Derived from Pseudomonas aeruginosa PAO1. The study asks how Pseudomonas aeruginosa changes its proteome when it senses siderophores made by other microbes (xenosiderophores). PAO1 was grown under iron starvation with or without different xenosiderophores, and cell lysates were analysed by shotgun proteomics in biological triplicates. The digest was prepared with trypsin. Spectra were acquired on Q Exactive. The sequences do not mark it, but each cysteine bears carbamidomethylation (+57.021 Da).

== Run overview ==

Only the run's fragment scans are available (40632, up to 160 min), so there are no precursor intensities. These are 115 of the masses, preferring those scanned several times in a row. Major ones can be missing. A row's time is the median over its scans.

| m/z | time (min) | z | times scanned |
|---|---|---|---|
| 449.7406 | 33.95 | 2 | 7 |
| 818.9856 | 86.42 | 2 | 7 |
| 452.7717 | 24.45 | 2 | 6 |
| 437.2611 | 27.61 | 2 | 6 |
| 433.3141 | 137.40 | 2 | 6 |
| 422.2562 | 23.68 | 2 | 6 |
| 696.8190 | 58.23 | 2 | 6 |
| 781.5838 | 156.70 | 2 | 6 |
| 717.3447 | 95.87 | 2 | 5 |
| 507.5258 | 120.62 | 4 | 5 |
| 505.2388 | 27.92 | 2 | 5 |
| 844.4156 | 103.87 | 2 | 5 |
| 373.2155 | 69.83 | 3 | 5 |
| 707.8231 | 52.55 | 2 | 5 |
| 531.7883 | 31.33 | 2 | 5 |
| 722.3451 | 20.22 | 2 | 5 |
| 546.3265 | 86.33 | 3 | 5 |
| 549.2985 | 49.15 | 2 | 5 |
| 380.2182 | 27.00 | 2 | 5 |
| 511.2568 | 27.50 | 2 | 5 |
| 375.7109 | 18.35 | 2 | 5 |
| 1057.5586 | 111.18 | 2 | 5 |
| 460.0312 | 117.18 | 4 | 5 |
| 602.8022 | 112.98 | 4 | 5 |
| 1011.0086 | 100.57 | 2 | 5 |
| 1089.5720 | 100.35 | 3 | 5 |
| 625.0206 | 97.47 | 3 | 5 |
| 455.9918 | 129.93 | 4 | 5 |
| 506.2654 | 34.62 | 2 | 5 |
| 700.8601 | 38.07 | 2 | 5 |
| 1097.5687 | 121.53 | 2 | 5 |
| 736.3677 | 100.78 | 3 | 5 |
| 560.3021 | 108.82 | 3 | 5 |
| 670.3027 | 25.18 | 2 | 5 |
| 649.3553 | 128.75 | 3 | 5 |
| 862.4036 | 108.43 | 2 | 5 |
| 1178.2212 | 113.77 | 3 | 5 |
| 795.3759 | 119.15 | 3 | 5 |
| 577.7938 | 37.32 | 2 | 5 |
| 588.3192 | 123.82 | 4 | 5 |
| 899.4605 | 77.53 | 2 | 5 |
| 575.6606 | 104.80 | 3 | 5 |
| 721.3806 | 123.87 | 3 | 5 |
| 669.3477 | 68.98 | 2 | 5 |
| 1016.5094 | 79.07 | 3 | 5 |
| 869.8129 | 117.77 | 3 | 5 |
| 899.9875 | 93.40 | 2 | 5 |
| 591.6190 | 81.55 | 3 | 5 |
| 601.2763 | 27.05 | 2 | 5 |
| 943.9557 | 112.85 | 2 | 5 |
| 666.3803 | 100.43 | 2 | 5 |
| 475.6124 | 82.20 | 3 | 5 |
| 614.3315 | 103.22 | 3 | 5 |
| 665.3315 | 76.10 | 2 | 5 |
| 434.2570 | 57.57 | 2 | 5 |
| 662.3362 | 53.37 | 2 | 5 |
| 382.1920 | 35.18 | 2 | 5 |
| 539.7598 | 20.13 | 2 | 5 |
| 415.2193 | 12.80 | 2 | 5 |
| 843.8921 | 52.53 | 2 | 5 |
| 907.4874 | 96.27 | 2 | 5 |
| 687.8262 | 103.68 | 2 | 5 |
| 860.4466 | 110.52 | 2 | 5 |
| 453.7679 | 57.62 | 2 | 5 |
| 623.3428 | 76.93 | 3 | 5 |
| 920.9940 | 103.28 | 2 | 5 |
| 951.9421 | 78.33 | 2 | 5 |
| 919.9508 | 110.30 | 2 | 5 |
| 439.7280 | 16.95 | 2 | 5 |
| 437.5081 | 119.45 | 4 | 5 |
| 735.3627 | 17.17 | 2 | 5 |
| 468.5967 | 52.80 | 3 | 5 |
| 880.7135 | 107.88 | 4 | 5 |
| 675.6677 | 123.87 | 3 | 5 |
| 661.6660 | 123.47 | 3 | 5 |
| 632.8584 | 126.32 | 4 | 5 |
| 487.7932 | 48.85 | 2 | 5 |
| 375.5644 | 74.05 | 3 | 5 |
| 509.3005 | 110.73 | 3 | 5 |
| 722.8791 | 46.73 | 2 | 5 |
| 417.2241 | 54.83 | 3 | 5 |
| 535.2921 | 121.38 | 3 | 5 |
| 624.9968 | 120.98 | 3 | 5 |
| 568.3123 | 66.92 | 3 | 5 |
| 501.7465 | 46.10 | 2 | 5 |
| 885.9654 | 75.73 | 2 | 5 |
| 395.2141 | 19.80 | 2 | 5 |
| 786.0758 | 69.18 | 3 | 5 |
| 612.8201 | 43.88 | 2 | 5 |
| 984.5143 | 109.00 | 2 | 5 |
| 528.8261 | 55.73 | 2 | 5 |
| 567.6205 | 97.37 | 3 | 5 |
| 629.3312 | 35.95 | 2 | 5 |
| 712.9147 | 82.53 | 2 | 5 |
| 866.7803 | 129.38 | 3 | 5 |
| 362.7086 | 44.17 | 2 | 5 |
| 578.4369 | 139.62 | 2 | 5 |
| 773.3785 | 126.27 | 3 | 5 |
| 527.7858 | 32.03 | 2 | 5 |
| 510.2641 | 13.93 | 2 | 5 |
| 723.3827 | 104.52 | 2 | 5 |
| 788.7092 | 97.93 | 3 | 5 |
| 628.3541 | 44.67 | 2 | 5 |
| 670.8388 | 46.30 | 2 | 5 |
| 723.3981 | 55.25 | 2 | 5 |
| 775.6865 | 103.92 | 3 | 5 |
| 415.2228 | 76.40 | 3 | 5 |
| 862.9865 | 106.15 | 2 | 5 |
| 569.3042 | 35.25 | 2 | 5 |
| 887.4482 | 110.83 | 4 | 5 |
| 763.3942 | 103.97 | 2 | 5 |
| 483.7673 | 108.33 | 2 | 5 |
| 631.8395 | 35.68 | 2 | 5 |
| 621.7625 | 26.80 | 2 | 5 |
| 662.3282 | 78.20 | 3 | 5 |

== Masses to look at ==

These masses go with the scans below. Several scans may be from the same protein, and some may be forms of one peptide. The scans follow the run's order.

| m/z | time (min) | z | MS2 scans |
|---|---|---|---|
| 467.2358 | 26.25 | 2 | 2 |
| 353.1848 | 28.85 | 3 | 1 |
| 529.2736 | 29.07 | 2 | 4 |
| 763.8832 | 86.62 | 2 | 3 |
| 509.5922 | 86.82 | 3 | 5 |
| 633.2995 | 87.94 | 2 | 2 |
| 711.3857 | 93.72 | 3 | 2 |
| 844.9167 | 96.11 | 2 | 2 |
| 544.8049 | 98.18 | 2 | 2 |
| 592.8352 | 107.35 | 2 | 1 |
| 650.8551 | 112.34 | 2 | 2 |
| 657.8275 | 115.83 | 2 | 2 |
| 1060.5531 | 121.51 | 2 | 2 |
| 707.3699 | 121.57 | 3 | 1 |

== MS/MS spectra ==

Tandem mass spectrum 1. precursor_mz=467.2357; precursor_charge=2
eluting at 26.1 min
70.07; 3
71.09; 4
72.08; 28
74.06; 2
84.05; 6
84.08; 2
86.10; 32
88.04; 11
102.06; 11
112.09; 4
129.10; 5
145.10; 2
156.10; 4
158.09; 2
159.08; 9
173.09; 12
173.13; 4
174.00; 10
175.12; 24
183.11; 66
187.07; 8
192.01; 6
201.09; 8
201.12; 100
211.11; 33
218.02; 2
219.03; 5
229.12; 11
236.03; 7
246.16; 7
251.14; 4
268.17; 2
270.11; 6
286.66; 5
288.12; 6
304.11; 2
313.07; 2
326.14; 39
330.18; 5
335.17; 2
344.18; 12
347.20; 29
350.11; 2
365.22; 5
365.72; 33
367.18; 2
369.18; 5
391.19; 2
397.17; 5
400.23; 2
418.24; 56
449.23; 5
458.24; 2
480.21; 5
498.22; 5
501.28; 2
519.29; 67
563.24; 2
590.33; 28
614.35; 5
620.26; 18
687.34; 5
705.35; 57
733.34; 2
Best candidate: EVDATATAR (0.99)
From: Probable non-ribosomal peptide synthetase (PA2402, Q9I179)
Ion assignments: 175.12 -> y1+ | 246.16 -> y2+ | 347.20 -> y3+ | 418.24 -> y4+ | 519.29 -> y5+ | 590.33 -> y6+ | 705.35 -> y7+ | 229.12 -> b2+ | 158.09 -> y1-NH3+ | 330.18 -> y3-NH3+ | 400.23 -> y4-H2O+ | 501.28 -> y5-H2O+ | 251.14 -> y5-H2O++ | 286.66 -> y6-H2O++ | 687.34 -> y7-H2O+ | 344.18 -> y7-H2O++ | 211.11 -> b2-H2O+ | 326.14 -> b3-H2O+ | 397.17 -> b4-H2O+ | 498.22 -> b5-H2O+ | 102.06 -> a1+ | 201.12 -> a2+ | 145.10 -> AT-CO internal | 159.08 -> DA-CO internal | 173.09 -> AT internal | 187.07 -> DA internal | 270.11 -> DAT-H2O internal | 288.12 -> DAT internal | 72.08 -> immonium V | 74.06 -> immonium T | 84.05 -> immonium E-H2O | 88.04 -> immonium D | 112.09 -> immonium R-NH3

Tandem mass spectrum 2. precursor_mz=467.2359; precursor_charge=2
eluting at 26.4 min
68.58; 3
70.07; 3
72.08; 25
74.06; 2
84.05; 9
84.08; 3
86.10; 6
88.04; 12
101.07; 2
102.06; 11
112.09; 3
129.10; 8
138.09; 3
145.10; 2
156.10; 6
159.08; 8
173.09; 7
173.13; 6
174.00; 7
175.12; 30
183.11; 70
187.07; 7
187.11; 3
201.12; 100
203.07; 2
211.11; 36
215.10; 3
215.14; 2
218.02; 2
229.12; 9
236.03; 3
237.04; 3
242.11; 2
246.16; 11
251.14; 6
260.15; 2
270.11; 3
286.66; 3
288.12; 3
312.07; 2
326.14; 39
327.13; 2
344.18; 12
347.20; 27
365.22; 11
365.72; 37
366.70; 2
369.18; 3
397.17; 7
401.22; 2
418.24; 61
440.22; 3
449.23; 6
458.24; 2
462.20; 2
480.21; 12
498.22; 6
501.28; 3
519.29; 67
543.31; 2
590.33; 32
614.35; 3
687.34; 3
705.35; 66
Same precursor as scan 1 and at about the same time. Shared peaks include scan 1's b2+, y1+, y2+, y3+, y4+, y5+, y6+ and y7+.
Best candidate: EVDATATAR (0.99)
From: Probable non-ribosomal peptide synthetase (PA2402, Q9I179)
Ion assignments: 175.12 -> y1+ | 246.16 -> y2+ | 347.20 -> y3+ | 418.24 -> y4+ | 519.29 -> y5+ | 260.15 -> y5++ | 590.33 -> y6+ | 705.35 -> y7+ | 229.12 -> b2+ | 401.22 -> y4-NH3+ | 501.28 -> y5-H2O+ | 251.14 -> y5-H2O++ | 286.66 -> y6-H2O++ | 687.34 -> y7-H2O+ | 344.18 -> y7-H2O++ | 211.11 -> b2-H2O+ | 326.14 -> b3-H2O+ | 397.17 -> b4-H2O+ | 498.22 -> b5-H2O+ | 102.06 -> a1+ | 201.12 -> a2+ | 145.10 -> AT-CO internal | 159.08 -> DA-CO internal | 173.09 -> AT internal | 187.07 -> DA internal | 187.11 -> VD-CO internal | 215.10 -> VD internal | 270.11 -> DAT-H2O internal | 288.12 -> DAT internal | 72.08 -> immonium V | 74.06 -> immonium T | 84.05 -> immonium E-H2O | 88.04 -> immonium D | 112.09 -> immonium R-NH3

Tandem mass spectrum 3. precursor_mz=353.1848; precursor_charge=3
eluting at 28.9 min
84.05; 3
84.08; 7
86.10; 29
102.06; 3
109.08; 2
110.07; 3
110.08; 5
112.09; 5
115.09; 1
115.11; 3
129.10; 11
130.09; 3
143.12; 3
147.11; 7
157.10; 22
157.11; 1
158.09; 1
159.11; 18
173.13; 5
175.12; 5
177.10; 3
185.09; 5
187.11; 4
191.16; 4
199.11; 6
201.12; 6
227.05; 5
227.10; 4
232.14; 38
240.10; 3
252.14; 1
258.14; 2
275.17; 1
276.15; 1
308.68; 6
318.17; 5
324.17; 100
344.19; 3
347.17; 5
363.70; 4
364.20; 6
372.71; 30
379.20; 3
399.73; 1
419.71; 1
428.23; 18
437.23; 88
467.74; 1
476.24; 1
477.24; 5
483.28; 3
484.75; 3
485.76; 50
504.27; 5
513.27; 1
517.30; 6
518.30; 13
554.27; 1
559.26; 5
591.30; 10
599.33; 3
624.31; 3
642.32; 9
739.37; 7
Best candidate: SPEQLRDGR (0.99)
From: Probable non-ribosomal peptide synthetase (PA2402, Q9I179)
Ion assignments: 175.12 -> y1+ | 232.14 -> y2+ | 347.17 -> y3+ | 252.14 -> y4++ | 308.68 -> y5++ | 372.71 -> y6++ | 437.23 -> y7++ | 485.76 -> y8++ | 324.17 -> y8+++ | 185.09 -> b2+ | 157.11 -> y1-H2O+ | 158.09 -> y1-NH3+ | 599.33 -> y5-NH3+ | 363.70 -> y6-H2O++ | 364.20 -> y6-NH3++ | 428.23 -> y7-H2O++ | 477.24 -> y8-NH3++ | 157.10 -> a2+ | 199.11 -> PE-CO internal | 227.10 -> PE internal | 739.37 -> PEQLRD internal | 84.05 -> immonium E-H2O | 86.10 -> immonium L/I | 102.06 -> immonium E | 112.09 -> immonium R-NH3

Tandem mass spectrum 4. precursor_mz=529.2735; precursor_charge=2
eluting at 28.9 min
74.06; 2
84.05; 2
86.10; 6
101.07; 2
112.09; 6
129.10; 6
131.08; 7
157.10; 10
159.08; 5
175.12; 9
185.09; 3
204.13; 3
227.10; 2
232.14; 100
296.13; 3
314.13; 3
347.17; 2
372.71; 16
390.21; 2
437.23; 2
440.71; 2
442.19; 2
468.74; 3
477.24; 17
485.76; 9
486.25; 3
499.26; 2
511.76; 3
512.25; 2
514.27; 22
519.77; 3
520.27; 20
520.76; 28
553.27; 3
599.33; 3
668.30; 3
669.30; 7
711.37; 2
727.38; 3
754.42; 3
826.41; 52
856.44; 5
Same neutral mass as scan 3, at another charge and at about the same time. Shared peaks include that scan's b2+, y1+, y2+, y3+, y6++, y7++ and y8++.
Best candidate: SPEQLRDGR (0.99)
From: Probable non-ribosomal peptide synthetase (PA2402, Q9I179)
Ion assignments: 175.12 -> y1+ | 232.14 -> y2+ | 347.17 -> y3+ | 372.71 -> y6++ | 437.23 -> y7++ | 485.76 -> y8++ | 185.09 -> b2+ | 314.13 -> b3+ | 442.19 -> b4+ | 711.37 -> b6+ | 826.41 -> b7+ | 599.33 -> y5-NH3+ | 727.38 -> y6-NH3+ | 477.24 -> y8-NH3++ | 296.13 -> b3-H2O+ | 157.10 -> a2+ | 520.27 -> prec-H2O++ | 520.76 -> prec-NH3++ | 227.10 -> PE internal | 84.05 -> immonium E-H2O | 86.10 -> immonium L/I | 101.07 -> immonium Q | 112.09 -> immonium R-NH3

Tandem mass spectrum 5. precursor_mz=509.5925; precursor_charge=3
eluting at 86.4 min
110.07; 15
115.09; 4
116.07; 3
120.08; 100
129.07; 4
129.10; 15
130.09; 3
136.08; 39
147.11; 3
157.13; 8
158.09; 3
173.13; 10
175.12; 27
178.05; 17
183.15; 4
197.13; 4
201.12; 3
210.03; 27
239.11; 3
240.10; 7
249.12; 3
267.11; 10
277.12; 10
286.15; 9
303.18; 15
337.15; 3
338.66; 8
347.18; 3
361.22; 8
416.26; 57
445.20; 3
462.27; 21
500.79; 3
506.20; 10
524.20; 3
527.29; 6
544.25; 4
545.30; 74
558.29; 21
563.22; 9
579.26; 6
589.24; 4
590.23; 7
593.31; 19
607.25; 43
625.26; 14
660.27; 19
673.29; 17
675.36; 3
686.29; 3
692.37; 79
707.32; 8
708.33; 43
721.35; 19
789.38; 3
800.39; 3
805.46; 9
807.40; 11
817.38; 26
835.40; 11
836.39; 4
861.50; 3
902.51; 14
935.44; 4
Best candidate: EQEHTPLFELQR (0.50); or EQEHTPLFEIQR (0.50)
I/L variants: identical fragment masses.
From: Probable non-ribosomal peptide synthetase (PA2402, Q9I179)
Ion assignments for the leading candidate: 175.12 -> y1+ | 303.18 -> y2+ | 416.26 -> y3+ | 545.30 -> y4+ | 692.37 -> y5+ | 805.46 -> y6+ | 902.51 -> y7+ | 524.20 -> b4+ | 625.26 -> b5+ | 835.40 -> b7+ | 158.09 -> y1-NH3+ | 286.15 -> y2-NH3+ | 527.29 -> y4-H2O+ | 240.10 -> b2-H2O+ | 506.20 -> b4-H2O+ | 607.25 -> b5-H2O+ | 817.38 -> b7-H2O+ | 807.40 -> a7+ | 239.11 -> HT internal | 249.12 -> FE-CO internal | 267.11 -> EH internal | 277.12 -> FE internal | 110.07 -> immonium H | 120.08 -> immonium F

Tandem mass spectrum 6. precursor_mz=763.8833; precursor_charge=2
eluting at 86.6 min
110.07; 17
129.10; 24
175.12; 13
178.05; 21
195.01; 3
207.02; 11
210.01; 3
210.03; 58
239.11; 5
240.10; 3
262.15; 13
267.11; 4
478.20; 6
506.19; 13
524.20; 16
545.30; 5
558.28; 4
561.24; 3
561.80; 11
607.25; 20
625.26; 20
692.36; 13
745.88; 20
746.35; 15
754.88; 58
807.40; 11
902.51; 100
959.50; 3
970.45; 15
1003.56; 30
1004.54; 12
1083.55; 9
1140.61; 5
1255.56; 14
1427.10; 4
Best candidate: EQEHTPLFELQR (0.45); or EQEHTPLFEIQR (0.45)
I/L variants: identical fragment masses.
From: Probable non-ribosomal peptide synthetase (PA2402, Q9I179)
Ion assignments for the leading candidate: 175.12 -> y1+ | 545.30 -> y4+ | 902.51 -> y7+ | 1003.56 -> y8+ | 1140.61 -> y9+ | 524.20 -> b4+ | 625.26 -> b5+ | 561.80 -> y9-H2O++ | 240.10 -> b2-H2O+ | 506.19 -> b4-H2O+ | 607.25 -> b5-H2O+ | 754.88 -> prec-H2O++ | 239.11 -> HT internal | 267.11 -> EH internal | 110.07 -> immonium H

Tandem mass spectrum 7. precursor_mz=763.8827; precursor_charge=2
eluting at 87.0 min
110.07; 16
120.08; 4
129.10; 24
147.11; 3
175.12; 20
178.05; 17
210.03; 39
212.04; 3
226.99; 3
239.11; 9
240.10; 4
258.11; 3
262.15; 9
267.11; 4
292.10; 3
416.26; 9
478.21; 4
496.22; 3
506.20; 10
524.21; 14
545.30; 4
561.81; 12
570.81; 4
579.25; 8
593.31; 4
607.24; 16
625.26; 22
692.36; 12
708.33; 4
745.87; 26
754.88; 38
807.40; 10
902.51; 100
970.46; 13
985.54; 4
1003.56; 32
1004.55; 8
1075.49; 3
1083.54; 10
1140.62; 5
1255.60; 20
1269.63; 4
Best candidate: EQEHTPLFELQR (0.50); or EQEHTPLFEIQR (0.50)
I/L variants: identical fragment masses.
From: Probable non-ribosomal peptide synthetase (PA2402, Q9I179)
Ion assignments for the leading candidate: 175.12 -> y1+ | 416.26 -> y3+ | 545.30 -> y4+ | 902.51 -> y7+ | 1003.56 -> y8+ | 1140.62 -> y9+ | 570.81 -> y9++ | 258.11 -> b2+ | 524.21 -> b4+ | 625.26 -> b5+ | 985.54 -> y8-H2O+ | 561.81 -> y9-H2O++ | 240.10 -> b2-H2O+ | 506.20 -> b4-H2O+ | 607.24 -> b5-H2O+ | 496.22 -> a4+ | 754.88 -> prec-H2O++ | 239.11 -> HT internal | 267.11 -> EH internal | 110.07 -> immonium H | 120.08 -> immonium F

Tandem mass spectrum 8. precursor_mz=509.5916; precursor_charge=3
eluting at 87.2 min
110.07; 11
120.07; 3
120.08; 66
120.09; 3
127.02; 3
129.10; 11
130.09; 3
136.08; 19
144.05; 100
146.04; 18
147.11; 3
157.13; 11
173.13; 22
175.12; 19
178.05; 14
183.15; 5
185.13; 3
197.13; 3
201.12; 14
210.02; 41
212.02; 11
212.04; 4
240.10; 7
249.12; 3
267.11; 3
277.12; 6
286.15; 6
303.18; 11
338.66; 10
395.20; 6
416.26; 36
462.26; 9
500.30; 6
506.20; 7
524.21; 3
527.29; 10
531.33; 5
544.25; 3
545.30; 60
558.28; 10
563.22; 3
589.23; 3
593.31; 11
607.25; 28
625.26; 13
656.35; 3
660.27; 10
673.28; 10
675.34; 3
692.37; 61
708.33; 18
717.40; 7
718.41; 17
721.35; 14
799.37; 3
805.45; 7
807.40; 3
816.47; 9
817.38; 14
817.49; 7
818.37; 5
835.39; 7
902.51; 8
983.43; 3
Best candidate: EQEHTPLFELQR (0.50); or EQEHTPLFEIQR (0.50)
I/L variants: identical fragment masses.
From: Probable non-ribosomal peptide synthetase (PA2402, Q9I179)
Ion assignments for the leading candidate: 175.12 -> y1+ | 303.18 -> y2+ | 416.26 -> y3+ | 545.30 -> y4+ | 692.37 -> y5+ | 805.45 -> y6+ | 902.51 -> y7+ | 524.21 -> b4+ | 625.26 -> b5+ | 835.39 -> b7+ | 286.15 -> y2-NH3+ | 527.29 -> y4-H2O+ | 675.34 -> y5-NH3+ | 240.10 -> b2-H2O+ | 506.20 -> b4-H2O+ | 607.25 -> b5-H2O+ | 817.38 -> b7-H2O+ | 818.37 -> b7-NH3+ | 807.40 -> a7+ | 249.12 -> FE-CO internal | 267.11 -> EH internal | 277.12 -> FE internal | 110.07 -> immonium H | 120.08 -> immonium F

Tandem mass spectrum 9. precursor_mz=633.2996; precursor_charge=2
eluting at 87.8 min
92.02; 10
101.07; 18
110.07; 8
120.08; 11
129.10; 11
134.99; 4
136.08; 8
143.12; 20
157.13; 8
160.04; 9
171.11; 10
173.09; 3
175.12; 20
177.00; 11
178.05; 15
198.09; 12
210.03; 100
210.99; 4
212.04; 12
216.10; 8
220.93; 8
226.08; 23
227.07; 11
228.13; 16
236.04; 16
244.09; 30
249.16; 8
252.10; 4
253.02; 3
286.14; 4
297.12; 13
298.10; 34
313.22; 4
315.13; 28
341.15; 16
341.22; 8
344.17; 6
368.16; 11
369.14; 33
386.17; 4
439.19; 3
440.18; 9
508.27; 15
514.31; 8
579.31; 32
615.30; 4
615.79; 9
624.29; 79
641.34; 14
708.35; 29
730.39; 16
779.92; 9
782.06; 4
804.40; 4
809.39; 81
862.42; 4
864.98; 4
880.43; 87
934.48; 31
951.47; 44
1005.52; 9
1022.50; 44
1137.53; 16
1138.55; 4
Best candidate: QDAAATEAFWR (0.99)
From: Probable non-ribosomal peptide synthetase (PA2402, Q9I179)
Ion assignments: 175.12 -> y1+ | 508.27 -> y3+ | 579.31 -> y4+ | 708.35 -> y5+ | 809.39 -> y6+ | 880.43 -> y7+ | 951.47 -> y8+ | 1022.50 -> y9+ | 1137.53 -> y10+ | 244.09 -> b2+ | 315.13 -> b3+ | 386.17 -> b4+ | 344.17 -> y2-NH3+ | 862.42 -> y7-H2O+ | 226.08 -> b2-H2O+ | 227.07 -> b2-NH3+ | 297.12 -> b3-H2O+ | 298.10 -> b3-NH3+ | 368.16 -> b4-H2O+ | 369.14 -> b4-NH3+ | 439.19 -> b5-H2O+ | 440.18 -> b5-NH3+ | 101.07 -> a1+ | 216.10 -> a2+ | 624.29 -> prec-H2O++ | 173.09 -> AT internal | 120.08 -> immonium F
Probably co-isolated: AVGLVGGVQLAPHADGPGKR, 3+, precursor 633.69. Ions: 171.11 -> b2+ | 228.13 -> b3+ | 341.22 -> b4+ | 514.31 -> y5+ | 934.48 -> y9+ | 1005.52 -> y10+

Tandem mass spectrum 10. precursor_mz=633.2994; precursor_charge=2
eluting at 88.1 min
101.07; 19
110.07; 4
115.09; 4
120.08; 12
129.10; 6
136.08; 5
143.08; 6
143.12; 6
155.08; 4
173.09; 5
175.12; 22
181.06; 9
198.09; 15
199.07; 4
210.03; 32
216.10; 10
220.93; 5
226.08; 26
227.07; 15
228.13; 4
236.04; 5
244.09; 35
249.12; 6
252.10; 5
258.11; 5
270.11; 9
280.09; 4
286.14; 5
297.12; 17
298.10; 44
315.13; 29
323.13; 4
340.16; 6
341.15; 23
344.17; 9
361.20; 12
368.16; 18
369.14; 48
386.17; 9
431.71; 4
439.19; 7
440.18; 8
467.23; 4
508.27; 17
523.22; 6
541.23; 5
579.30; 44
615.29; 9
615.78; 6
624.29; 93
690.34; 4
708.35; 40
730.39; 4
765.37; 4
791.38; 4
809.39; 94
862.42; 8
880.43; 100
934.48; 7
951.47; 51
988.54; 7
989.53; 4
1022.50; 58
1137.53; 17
The same precursor as scan 9 and at about the same time. The peaks in common include scan 9's y3+, y4+, y5+, y6+, y7+, y8+, y9+ and y10+.
Best candidate: QDAAATEAFWR (0.99)
From: Probable non-ribosomal peptide synthetase (PA2402, Q9I179)
Ion assignments: 175.12 -> y1+ | 361.20 -> y2+ | 508.27 -> y3+ | 579.30 -> y4+ | 708.35 -> y5+ | 809.39 -> y6+ | 880.43 -> y7+ | 951.47 -> y8+ | 1022.50 -> y9+ | 1137.53 -> y10+ | 244.09 -> b2+ | 315.13 -> b3+ | 386.17 -> b4+ | 344.17 -> y2-NH3+ | 690.34 -> y5-H2O+ | 791.38 -> y6-H2O+ | 862.42 -> y7-H2O+ | 431.71 -> y7-H2O++ | 467.23 -> y8-H2O++ | 226.08 -> b2-H2O+ | 227.07 -> b2-NH3+ | 297.12 -> b3-H2O+ | 298.10 -> b3-NH3+ | 368.16 -> b4-H2O+ | 369.14 -> b4-NH3+ | 439.19 -> b5-H2O+ | 440.18 -> b5-NH3+ | 541.23 -> b6-NH3+ | 101.07 -> a1+ | 216.10 -> a2+ | 624.29 -> prec-H2O++ | 115.09 -> AA-CO internal | 143.08 -> AA internal | 155.08 -> AT-H2O internal | 173.09 -> AT internal | 258.11 -> DAA internal | 120.08 -> immonium F

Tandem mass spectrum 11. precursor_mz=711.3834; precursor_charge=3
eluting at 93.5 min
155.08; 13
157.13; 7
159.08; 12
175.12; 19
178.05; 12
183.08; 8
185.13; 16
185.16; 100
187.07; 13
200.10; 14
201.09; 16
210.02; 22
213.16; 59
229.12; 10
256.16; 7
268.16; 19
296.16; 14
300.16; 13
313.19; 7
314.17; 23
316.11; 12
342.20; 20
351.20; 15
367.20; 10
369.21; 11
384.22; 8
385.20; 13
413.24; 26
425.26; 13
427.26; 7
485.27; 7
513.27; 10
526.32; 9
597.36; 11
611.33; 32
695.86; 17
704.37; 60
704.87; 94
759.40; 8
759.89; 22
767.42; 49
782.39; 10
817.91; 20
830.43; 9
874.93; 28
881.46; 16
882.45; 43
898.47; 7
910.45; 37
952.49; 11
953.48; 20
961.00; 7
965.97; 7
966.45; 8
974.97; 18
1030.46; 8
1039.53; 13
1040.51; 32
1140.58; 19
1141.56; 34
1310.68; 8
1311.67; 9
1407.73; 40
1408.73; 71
Best candidate: LVEALAQPGLTSANGVGEHLR (0.90)
From: Probable non-ribosomal peptide synthetase (PA2402, Q9I179)
Ion assignments: 175.12 -> y1+ | 425.26 -> y3+ | 611.33 -> y5+ | 767.42 -> y7+ | 881.46 -> y8+ | 952.49 -> y9+ | 1039.53 -> y10+ | 1140.58 -> y11+ | 1310.68 -> y13+ | 1407.73 -> y14+ | 704.37 -> y14++ | 213.16 -> b2+ | 342.20 -> b3+ | 413.24 -> b4+ | 526.32 -> b5+ | 597.36 -> b6+ | 695.86 -> y14-NH3++ | 759.40 -> y15-H2O++ | 759.89 -> y15-NH3++ | 185.16 -> a2+ | 155.08 -> PG internal | 157.13 -> AL-CO internal | 159.08 -> SA internal | 183.08 -> EA-H2O internal | 185.13 -> AL internal | 187.07 -> GE internal | 200.10 -> AQ internal | 201.09 -> EA internal | 229.12 -> VE internal | 256.16 -> ALA internal | 268.16 -> PGL internal | 296.16 -> EAL-H2O internal | 300.16 -> VEA internal | 313.19 -> LAQ internal | 314.17 -> EAL internal | 369.21 -> PGLT internal | 384.22 -> ALAQ internal | 704.87 -> y14++ isotope

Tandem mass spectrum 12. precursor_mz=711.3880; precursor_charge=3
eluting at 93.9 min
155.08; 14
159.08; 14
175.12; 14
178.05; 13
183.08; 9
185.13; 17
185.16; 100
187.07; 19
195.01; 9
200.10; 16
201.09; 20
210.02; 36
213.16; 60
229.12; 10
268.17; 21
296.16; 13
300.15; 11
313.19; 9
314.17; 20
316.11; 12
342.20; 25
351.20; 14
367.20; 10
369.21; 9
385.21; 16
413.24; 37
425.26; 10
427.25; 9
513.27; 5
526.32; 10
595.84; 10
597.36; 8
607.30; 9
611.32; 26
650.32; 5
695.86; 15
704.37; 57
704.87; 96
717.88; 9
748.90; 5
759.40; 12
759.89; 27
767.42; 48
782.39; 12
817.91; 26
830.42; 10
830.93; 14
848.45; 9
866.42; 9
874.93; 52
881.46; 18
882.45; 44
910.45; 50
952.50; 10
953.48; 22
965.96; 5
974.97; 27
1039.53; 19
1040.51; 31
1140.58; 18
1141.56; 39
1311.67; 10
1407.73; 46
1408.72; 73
The same precursor as scan 11 and at about the same time. Recurring here: that scan's y5+, y7+, y8+, y9+, y10+, y11+, y14+ and y14++.
Best candidate: LVEALAQPGLTSANGVGEHLR (0.99)
From: Probable non-ribosomal peptide synthetase (PA2402, Q9I179)
Ion assignments: 175.12 -> y1+ | 425.26 -> y3+ | 611.32 -> y5+ | 767.42 -> y7+ | 881.46 -> y8+ | 952.50 -> y9+ | 1039.53 -> y10+ | 1140.58 -> y11+ | 1407.73 -> y14+ | 704.37 -> y14++ | 213.16 -> b2+ | 342.20 -> b3+ | 413.24 -> b4+ | 526.32 -> b5+ | 597.36 -> b6+ | 695.86 -> y14-NH3++ | 759.40 -> y15-H2O++ | 759.89 -> y15-NH3++ | 185.16 -> a2+ | 268.17 -> PGL internal | 296.16 -> EAL-H2O internal | 300.15 -> VEA internal | 313.19 -> LAQ internal | 314.17 -> EAL internal | 369.21 -> PGLT internal | 385.21 -> EALA internal | 1408.72 -> y14+ isotope

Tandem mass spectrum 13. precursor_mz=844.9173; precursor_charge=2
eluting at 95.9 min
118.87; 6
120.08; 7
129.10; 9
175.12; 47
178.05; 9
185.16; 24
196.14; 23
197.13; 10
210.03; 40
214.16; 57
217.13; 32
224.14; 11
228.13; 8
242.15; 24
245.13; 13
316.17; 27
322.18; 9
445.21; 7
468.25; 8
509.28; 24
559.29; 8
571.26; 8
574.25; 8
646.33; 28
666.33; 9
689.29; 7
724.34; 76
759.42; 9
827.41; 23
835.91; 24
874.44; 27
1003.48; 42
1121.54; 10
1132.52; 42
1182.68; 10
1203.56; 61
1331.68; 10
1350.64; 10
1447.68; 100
Best candidate: QLPFAEEDLSQAANR (0.99)
From: Probable non-ribosomal peptide synthetase (PA2402, Q9I179)
Ion assignments: 175.12 -> y1+ | 559.29 -> y5+ | 646.33 -> y6+ | 759.42 -> y7+ | 874.44 -> y8+ | 1003.48 -> y9+ | 1132.52 -> y10+ | 1203.56 -> y11+ | 1350.64 -> y12+ | 1447.68 -> y13+ | 724.34 -> y13++ | 242.15 -> b2+ | 224.14 -> b2-H2O+ | 322.18 -> b3-NH3+ | 214.16 -> a2+ | 835.91 -> prec-H2O++ | 217.13 -> PF-CO internal | 245.13 -> PF internal | 316.17 -> PFA internal | 445.21 -> PFAE internal | 574.25 -> PFAEE internal | 120.08 -> immonium F

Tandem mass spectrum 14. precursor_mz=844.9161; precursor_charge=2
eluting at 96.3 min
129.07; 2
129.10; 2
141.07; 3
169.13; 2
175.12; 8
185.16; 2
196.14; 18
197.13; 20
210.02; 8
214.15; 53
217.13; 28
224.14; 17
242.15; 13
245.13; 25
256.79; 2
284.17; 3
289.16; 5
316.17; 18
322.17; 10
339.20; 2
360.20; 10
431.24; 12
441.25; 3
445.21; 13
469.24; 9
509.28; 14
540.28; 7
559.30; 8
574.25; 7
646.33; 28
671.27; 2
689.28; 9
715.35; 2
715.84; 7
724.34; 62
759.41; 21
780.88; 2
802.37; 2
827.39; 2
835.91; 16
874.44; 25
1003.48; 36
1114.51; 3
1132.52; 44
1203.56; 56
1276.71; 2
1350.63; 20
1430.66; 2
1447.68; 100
The same precursor as scan 13 and at about the same time. Shared peaks include that scan's y7+, y8+, y9+, y10+, y11+, y12+, y13+ and y13++.
Best candidate: QLPFAEEDLSQAANR (0.99)
From: Probable non-ribosomal peptide synthetase (PA2402, Q9I179)
Ion assignments: 175.12 -> y1+ | 289.16 -> y2+ | 360.20 -> y3+ | 431.24 -> y4+ | 559.30 -> y5+ | 646.33 -> y6+ | 759.41 -> y7+ | 874.44 -> y8+ | 1003.48 -> y9+ | 1132.52 -> y10+ | 1203.56 -> y11+ | 1350.63 -> y12+ | 1447.68 -> y13+ | 724.34 -> y13++ | 780.88 -> y14++ | 242.15 -> b2+ | 339.20 -> b3+ | 1114.51 -> y10-H2O+ | 1430.66 -> y13-NH3+ | 715.84 -> y13-NH3++ | 224.14 -> b2-H2O+ | 322.17 -> b3-NH3+ | 469.24 -> b4-NH3+ | 540.28 -> b5-NH3+ | 214.15 -> a2+ | 835.91 -> prec-H2O++ | 217.13 -> PF-CO internal | 245.13 -> PF internal | 316.17 -> PFA internal | 445.21 -> PFAE internal | 574.25 -> PFAEE internal | 689.28 -> PFAEED internal

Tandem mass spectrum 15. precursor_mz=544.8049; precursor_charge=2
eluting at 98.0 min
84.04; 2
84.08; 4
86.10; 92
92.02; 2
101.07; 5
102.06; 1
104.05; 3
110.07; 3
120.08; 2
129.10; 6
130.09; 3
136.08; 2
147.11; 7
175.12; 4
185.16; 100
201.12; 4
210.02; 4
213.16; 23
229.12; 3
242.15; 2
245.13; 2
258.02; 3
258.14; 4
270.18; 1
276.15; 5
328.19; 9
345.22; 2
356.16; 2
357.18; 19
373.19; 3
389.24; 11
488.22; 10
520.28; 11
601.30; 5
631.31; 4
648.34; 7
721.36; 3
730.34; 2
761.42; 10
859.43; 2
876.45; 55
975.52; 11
Best candidate: LVDLQMLEK (0.99)
From: Probable non-ribosomal peptide synthetase (PA2402, Q9I179)
Ion assignments: 147.11 -> y1+ | 276.15 -> y2+ | 389.24 -> y3+ | 520.28 -> y4+ | 648.34 -> y5+ | 761.42 -> y6+ | 876.45 -> y7+ | 975.52 -> y8+ | 213.16 -> b2+ | 328.19 -> b3+ | 129.10 -> y1-H2O+ | 130.09 -> y1-NH3+ | 258.14 -> y2-H2O+ | 631.31 -> y5-NH3+ | 185.16 -> a2+ | 201.12 -> DL-CO internal | 229.12 -> DL internal | 242.15 -> LQ internal | 245.13 -> ML internal | 357.18 -> DLQ internal | 373.19 -> LQM internal | 488.22 -> DLQM internal | 84.04 -> immonium E-H2O | 84.08 -> immonium K-NH3 | 86.10 -> immonium L/I | 101.07 -> immonium Q | 102.06 -> immonium E | 104.05 -> immonium M

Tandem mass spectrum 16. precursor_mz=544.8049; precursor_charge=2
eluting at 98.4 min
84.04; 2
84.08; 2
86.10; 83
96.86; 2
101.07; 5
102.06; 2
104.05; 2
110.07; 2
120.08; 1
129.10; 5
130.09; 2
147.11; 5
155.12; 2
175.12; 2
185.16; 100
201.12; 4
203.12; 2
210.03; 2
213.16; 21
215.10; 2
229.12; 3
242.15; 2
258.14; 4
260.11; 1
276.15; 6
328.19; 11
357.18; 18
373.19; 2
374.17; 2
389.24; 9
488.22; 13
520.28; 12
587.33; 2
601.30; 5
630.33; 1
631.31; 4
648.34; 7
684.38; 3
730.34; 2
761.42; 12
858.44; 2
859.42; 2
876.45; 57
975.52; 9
Same precursor as scan 15 and at about the same time. Shared peaks include that scan's y1+, y2+, y3+, y4+, y5+, y6+, y7+ and y8+.
Best candidate: LVDLQMLEK (0.99)
From: Probable non-ribosomal peptide synthetase (PA2402, Q9I179)
Ion assignments: 147.11 -> y1+ | 276.15 -> y2+ | 389.24 -> y3+ | 520.28 -> y4+ | 648.34 -> y5+ | 761.42 -> y6+ | 876.45 -> y7+ | 975.52 -> y8+ | 213.16 -> b2+ | 328.19 -> b3+ | 129.10 -> y1-H2O+ | 130.09 -> y1-NH3+ | 258.14 -> y2-H2O+ | 630.33 -> y5-H2O+ | 631.31 -> y5-NH3+ | 858.44 -> y7-H2O+ | 859.42 -> y7-NH3+ | 185.16 -> a2+ | 201.12 -> DL-CO internal | 215.10 -> VD internal | 229.12 -> DL internal | 242.15 -> LQ internal | 260.11 -> QM internal | 357.18 -> DLQ internal | 373.19 -> LQM internal | 374.17 -> MLE internal | 488.22 -> DLQM internal | 84.04 -> immonium E-H2O | 84.08 -> immonium K-NH3 | 86.10 -> immonium L/I | 101.07 -> immonium Q | 102.06 -> immonium E | 104.05 -> immonium M

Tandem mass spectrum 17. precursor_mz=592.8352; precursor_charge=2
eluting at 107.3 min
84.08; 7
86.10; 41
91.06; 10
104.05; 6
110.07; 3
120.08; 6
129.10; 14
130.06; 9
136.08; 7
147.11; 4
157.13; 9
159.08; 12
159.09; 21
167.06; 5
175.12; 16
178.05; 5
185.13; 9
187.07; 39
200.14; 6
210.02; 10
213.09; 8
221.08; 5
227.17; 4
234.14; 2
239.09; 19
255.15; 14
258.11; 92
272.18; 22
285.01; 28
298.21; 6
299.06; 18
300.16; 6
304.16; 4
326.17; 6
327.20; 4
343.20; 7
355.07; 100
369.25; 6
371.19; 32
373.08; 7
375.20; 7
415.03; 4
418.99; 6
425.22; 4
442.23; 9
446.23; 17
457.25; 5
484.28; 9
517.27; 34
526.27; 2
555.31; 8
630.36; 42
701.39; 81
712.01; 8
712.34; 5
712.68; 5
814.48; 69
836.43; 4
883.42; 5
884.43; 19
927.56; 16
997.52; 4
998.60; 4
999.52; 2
Best candidate: DAALLALAAAER (0.99)
From: Probable non-ribosomal peptide synthetase (PA2402, Q9I179)
Ion assignments: 175.12 -> y1+ | 304.16 -> y2+ | 375.20 -> y3+ | 446.23 -> y4+ | 517.27 -> y5+ | 630.36 -> y6+ | 701.39 -> y7+ | 814.48 -> y8+ | 927.56 -> y9+ | 998.60 -> y10+ | 187.07 -> b2+ | 258.11 -> b3+ | 371.19 -> b4+ | 484.28 -> b5+ | 555.31 -> b6+ | 159.08 -> a2+ | 343.20 -> a4+ | 157.13 -> AL-CO internal | 185.13 -> AL internal | 227.17 -> LL internal | 298.21 -> ALL internal | 327.20 -> ALAA internal | 369.25 -> AALL internal | 86.10 -> immonium L/I

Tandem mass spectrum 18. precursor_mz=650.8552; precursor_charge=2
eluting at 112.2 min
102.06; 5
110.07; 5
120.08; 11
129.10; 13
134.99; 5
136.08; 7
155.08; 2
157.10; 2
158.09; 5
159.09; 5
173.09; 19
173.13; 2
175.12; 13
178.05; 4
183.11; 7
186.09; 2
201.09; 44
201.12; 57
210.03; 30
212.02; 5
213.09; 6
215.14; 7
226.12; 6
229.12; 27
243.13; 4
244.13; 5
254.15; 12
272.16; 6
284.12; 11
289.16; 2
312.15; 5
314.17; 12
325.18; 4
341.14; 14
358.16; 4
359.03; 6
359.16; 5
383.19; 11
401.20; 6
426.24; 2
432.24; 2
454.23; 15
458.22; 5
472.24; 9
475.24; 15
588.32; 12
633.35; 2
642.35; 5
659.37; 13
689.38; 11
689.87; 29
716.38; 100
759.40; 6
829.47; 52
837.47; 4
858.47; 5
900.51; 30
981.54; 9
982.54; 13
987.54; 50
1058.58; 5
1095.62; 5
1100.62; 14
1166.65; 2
Best candidate: AELSAIGAIWNR (0.99)
From: Probable non-ribosomal peptide synthetase (PA2402, Q9I179)
Ion assignments: 175.12 -> y1+ | 289.16 -> y2+ | 475.24 -> y3+ | 588.32 -> y4+ | 659.37 -> y5+ | 716.38 -> y6+ | 829.47 -> y7+ | 900.51 -> y8+ | 987.54 -> y9+ | 1100.62 -> y10+ | 201.09 -> b2+ | 314.17 -> b3+ | 401.20 -> b4+ | 472.24 -> b5+ | 642.35 -> b7+ | 158.09 -> y1-NH3+ | 458.22 -> y3-NH3+ | 383.19 -> b4-H2O+ | 454.23 -> b5-H2O+ | 173.09 -> a2+ | 173.13 -> LS-CO internal | 183.11 -> LS-H2O internal | 201.12 -> LS internal | 215.14 -> EL-CO internal | 243.13 -> EL internal | 102.06 -> immonium E | 159.09 -> immonium W

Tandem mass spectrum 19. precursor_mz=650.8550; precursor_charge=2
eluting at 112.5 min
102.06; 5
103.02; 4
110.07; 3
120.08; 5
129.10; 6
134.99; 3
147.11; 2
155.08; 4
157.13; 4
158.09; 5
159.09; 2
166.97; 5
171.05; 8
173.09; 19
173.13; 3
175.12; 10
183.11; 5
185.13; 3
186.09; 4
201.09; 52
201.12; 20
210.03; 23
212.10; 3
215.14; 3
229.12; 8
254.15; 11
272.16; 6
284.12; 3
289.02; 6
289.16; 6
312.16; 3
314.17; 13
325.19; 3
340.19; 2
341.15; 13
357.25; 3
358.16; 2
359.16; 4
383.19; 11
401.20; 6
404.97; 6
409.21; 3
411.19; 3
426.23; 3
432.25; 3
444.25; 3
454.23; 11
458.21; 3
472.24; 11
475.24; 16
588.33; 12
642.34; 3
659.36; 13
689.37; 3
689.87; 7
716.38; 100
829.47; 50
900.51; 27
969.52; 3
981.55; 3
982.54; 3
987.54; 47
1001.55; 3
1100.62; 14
The same precursor as scan 18 and at about the same time. The peaks in common include that scan's y3+, y4+, y5+, y6+, y7+, y8+, y9+ and y10+.
Best candidate: AELSAIGAIWNR (0.99)
From: Probable non-ribosomal peptide synthetase (PA2402, Q9I179)
Ion assignments: 175.12 -> y1+ | 289.16 -> y2+ | 475.24 -> y3+ | 588.33 -> y4+ | 659.36 -> y5+ | 716.38 -> y6+ | 829.47 -> y7+ | 900.51 -> y8+ | 987.54 -> y9+ | 1100.62 -> y10+ | 201.09 -> b2+ | 314.17 -> b3+ | 401.20 -> b4+ | 472.24 -> b5+ | 642.34 -> b7+ | 158.09 -> y1-NH3+ | 458.21 -> y3-NH3+ | 969.52 -> y9-H2O+ | 383.19 -> b4-H2O+ | 454.23 -> b5-H2O+ | 173.09 -> a2+ | 444.25 -> a5+ | 157.13 -> AI-CO internal | 173.13 -> LS-CO internal | 183.11 -> LS-H2O internal | 185.13 -> AI internal | 201.12 -> LS internal | 254.15 -> LSA-H2O internal | 272.16 -> LSA internal | 102.06 -> immonium E | 159.09 -> immonium W

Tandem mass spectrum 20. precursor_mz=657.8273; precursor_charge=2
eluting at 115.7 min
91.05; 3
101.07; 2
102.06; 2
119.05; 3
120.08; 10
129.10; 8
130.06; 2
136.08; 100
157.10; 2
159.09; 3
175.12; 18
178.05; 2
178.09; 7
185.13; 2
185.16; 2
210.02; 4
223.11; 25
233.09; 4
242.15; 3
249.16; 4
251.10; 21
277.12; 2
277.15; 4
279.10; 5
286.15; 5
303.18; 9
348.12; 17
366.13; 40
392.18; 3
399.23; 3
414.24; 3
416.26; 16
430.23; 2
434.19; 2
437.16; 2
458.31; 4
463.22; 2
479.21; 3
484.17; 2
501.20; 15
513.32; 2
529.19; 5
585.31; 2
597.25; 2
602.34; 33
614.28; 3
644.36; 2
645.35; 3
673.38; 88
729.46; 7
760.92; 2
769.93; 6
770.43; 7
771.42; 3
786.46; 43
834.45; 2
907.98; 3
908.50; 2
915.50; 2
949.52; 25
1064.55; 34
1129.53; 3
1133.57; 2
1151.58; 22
Best candidate: YSDYIAWLQR (0.99)
From: Probable non-ribosomal peptide synthetase (PA2402, Q9I179)
Ion assignments: 175.12 -> y1+ | 303.18 -> y2+ | 416.26 -> y3+ | 602.34 -> y4+ | 673.38 -> y5+ | 786.46 -> y6+ | 949.52 -> y7+ | 1064.55 -> y8+ | 1151.58 -> y9+ | 251.10 -> b2+ | 366.13 -> b3+ | 529.19 -> b4+ | 286.15 -> y2-NH3+ | 399.23 -> y3-NH3+ | 585.31 -> y4-NH3+ | 1133.57 -> y9-H2O+ | 233.09 -> b2-H2O+ | 348.12 -> b3-H2O+ | 223.11 -> a2+ | 501.20 -> a4+ | 185.13 -> IA internal | 242.15 -> LQ internal | 249.16 -> YI-CO internal | 277.15 -> YI internal | 279.10 -> DY internal | 392.18 -> DYI internal | 463.22 -> DYIA internal | 479.21 -> SDYI internal | 101.07 -> immonium Q | 136.08 -> immonium Y | 159.09 -> immonium W
Probably co-isolated: YHVEPEQAVSALMVPAAR, 3+, precursor 656.68. Ions: 414.24 -> y4+ | 513.32 -> y5+ | 644.36 -> y6+ | 915.50 -> y9+

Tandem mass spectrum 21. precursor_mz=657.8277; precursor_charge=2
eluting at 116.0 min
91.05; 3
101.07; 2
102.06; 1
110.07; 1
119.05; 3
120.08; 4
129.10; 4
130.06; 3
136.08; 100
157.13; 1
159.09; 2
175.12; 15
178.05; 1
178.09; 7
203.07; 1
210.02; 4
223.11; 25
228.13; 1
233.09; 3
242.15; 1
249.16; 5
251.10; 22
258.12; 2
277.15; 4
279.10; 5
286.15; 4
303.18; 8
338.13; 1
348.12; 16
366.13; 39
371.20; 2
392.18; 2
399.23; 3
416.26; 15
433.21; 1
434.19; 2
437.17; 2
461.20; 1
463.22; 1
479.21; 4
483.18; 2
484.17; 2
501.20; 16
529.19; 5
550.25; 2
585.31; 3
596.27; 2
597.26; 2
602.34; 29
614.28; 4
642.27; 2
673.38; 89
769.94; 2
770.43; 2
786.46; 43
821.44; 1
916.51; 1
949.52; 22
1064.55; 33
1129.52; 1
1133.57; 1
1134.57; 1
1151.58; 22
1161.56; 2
Same precursor as scan 20 and at about the same time. Shared peaks include that scan's y2+, y3+, y4+, y5+, y6+, y7+, y8+ and y9+.
Best candidate: YSDYIAWLQR (0.99)
From: Probable non-ribosomal peptide synthetase (PA2402, Q9I179)
Ion assignments: 175.12 -> y1+ | 303.18 -> y2+ | 416.26 -> y3+ | 602.34 -> y4+ | 673.38 -> y5+ | 786.46 -> y6+ | 949.52 -> y7+ | 1064.55 -> y8+ | 1151.58 -> y9+ | 251.10 -> b2+ | 366.13 -> b3+ | 529.19 -> b4+ | 642.27 -> b5+ | 286.15 -> y2-NH3+ | 399.23 -> y3-NH3+ | 585.31 -> y4-NH3+ | 1133.57 -> y9-H2O+ | 233.09 -> b2-H2O+ | 348.12 -> b3-H2O+ | 223.11 -> a2+ | 338.13 -> a3+ | 501.20 -> a4+ | 614.28 -> a5+ | 203.07 -> SD internal | 242.15 -> LQ internal | 249.16 -> YI-CO internal | 258.12 -> AW internal | 277.15 -> YI internal | 279.10 -> DY internal | 392.18 -> DYI internal | 463.22 -> DYIA internal | 479.21 -> SDYI internal | 101.07 -> immonium Q | 136.08 -> immonium Y | 159.09 -> immonium W | 1134.57 -> y9-H2O+ isotope

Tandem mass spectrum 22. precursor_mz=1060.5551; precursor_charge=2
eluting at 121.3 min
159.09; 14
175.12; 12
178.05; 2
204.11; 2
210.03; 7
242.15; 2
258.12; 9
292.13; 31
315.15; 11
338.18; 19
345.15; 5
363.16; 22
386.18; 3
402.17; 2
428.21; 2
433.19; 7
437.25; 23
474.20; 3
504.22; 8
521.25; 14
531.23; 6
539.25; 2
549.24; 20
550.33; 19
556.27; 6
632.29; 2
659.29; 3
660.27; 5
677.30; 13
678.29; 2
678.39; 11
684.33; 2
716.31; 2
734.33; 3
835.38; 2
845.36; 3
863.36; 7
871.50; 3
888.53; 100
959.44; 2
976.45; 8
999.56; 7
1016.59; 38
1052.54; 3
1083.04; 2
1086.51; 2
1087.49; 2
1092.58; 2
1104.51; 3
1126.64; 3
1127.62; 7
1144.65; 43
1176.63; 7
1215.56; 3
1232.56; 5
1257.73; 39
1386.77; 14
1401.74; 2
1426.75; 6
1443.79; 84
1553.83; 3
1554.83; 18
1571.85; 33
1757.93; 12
Best candidate: SGFAWQGELQQPLQIVYR (0.99)
From: Probable non-ribosomal peptide synthetase (PA2402, Q9I179)
Ion assignments: 175.12 -> y1+ | 338.18 -> y2+ | 437.25 -> y3+ | 550.33 -> y4+ | 678.39 -> y5+ | 888.53 -> y7+ | 1016.59 -> y8+ | 1144.65 -> y9+ | 1257.73 -> y10+ | 1386.77 -> y11+ | 1443.79 -> y12+ | 1571.85 -> y13+ | 1757.93 -> y14+ | 292.13 -> b3+ | 363.16 -> b4+ | 549.24 -> b5+ | 677.30 -> b6+ | 734.33 -> b7+ | 863.36 -> b8+ | 976.45 -> b9+ | 1104.51 -> b10+ | 1232.56 -> b11+ | 871.50 -> y7-NH3+ | 999.56 -> y8-NH3+ | 1127.62 -> y9-NH3+ | 1426.75 -> y12-NH3+ | 1553.83 -> y13-H2O+ | 1554.83 -> y13-NH3+ | 345.15 -> b4-H2O+ | 531.23 -> b5-H2O+ | 659.29 -> b6-H2O+ | 660.27 -> b6-NH3+ | 716.31 -> b7-H2O+ | 845.36 -> b8-H2O+ | 1086.51 -> b10-H2O+ | 1087.49 -> b10-NH3+ | 521.25 -> a5+ | 242.15 -> LQ internal | 258.12 -> AW internal | 315.15 -> WQ internal | 386.18 -> AWQ internal | 428.21 -> QGEL internal | 159.09 -> immonium W

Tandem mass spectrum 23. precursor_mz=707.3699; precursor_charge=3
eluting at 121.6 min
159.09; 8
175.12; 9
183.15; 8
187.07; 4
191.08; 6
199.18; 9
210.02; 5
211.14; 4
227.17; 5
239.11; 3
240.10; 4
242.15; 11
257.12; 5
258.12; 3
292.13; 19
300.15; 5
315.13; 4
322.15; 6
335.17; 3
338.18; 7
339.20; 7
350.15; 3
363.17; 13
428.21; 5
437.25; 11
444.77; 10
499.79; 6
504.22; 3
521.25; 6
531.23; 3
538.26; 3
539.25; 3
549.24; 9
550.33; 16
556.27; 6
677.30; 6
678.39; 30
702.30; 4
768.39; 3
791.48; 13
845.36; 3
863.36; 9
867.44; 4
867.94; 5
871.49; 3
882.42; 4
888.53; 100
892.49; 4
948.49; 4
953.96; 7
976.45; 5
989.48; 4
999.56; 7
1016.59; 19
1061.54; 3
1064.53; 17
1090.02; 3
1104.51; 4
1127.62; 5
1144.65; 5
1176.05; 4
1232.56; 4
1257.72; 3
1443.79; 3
Same neutral mass as scan 22, at another charge and at about the same time. Shared peaks include scan 22's y3+, y4+, y5+, y7+, y8+, y9+, y10+ and y12+.
Best candidate: SGFAWQGELQQPLQIVYR (0.99)
From: Probable non-ribosomal peptide synthetase (PA2402, Q9I179)
Ion assignments: 175.12 -> y1+ | 338.18 -> y2+ | 437.25 -> y3+ | 550.33 -> y4+ | 678.39 -> y5+ | 791.48 -> y6+ | 888.53 -> y7+ | 444.77 -> y7++ | 1016.59 -> y8+ | 1144.65 -> y9+ | 1257.72 -> y10+ | 1443.79 -> y12+ | 292.13 -> b3+ | 363.17 -> b4+ | 549.24 -> b5+ | 677.30 -> b6+ | 863.36 -> b8+ | 976.45 -> b9+ | 1104.51 -> b10+ | 1232.56 -> b11+ | 871.49 -> y7-NH3+ | 999.56 -> y8-NH3+ | 1127.62 -> y9-NH3+ | 531.23 -> b5-H2O+ | 845.36 -> b8-H2O+ | 335.17 -> a4+ | 521.25 -> a5+ | 183.15 -> PL-CO internal | 187.07 -> GE internal | 211.14 -> PL internal | 242.15 -> LQ internal | 257.12 -> QQ internal | 258.12 -> AW internal | 300.15 -> GEL internal | 315.13 -> QGE internal | 339.20 -> QPL internal | 428.21 -> QGEL internal | 159.09 -> immonium W

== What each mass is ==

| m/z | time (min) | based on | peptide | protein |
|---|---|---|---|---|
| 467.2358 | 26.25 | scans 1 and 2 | EVDATATAR | Probable non-ribosomal peptide synthetase (Q9I179) |
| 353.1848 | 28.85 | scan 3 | SPEQLRDGR | Probable non-ribosomal peptide synthetase (Q9I179) |
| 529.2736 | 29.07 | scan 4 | SPEQLRDGR | Probable non-ribosomal peptide synthetase (Q9I179) |
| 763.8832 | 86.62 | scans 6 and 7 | EQEHTPLFELQR (I or L uncertain) | Probable non-ribosomal peptide synthetase (Q9I179) |
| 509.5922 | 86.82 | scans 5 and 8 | EQEHTPLFELQR (I or L uncertain) | Probable non-ribosomal peptide synthetase (Q9I179) |
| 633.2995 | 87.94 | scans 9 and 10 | QDAAATEAFWR | Probable non-ribosomal peptide synthetase (Q9I179) |
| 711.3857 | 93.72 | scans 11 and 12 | LVEALAQPGLTSANGVGEHLR | Probable non-ribosomal peptide synthetase (Q9I179) |
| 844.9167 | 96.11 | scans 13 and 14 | QLPFAEEDLSQAANR | Probable non-ribosomal peptide synthetase (Q9I179) |
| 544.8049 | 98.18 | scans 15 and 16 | LVDLQMLEK | Probable non-ribosomal peptide synthetase (Q9I179) |
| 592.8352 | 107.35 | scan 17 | DAALLALAAAER | Probable non-ribosomal peptide synthetase (Q9I179) |
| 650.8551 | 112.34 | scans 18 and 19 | AELSAIGAIWNR | Probable non-ribosomal peptide synthetase (Q9I179) |
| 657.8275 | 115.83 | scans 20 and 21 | YSDYIAWLQR | Probable non-ribosomal peptide synthetase (Q9I179) |
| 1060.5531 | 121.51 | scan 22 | SGFAWQGELQQPLQIVYR | Probable non-ribosomal peptide synthetase (Q9I179) |
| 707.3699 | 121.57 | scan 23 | SGFAWQGELQQPLQIVYR | Probable non-ribosomal peptide synthetase (Q9I179) |

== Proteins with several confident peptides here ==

- Scans 1, 2, 3, 4, 5, 6, 7, 8, 9, 10, 11, 12, 13, 14, 15, 16, 17, 18, 19, 20, 21, 22 and 23: 11 peptides of Probable non-ribosomal peptide synthetase (PA2402, Q9I179). These scans cover residues 4142-4159, 4162-4188, 4243-4272, 4284-4313, 4401-4412 and 4508-4528 of its 5149 residues.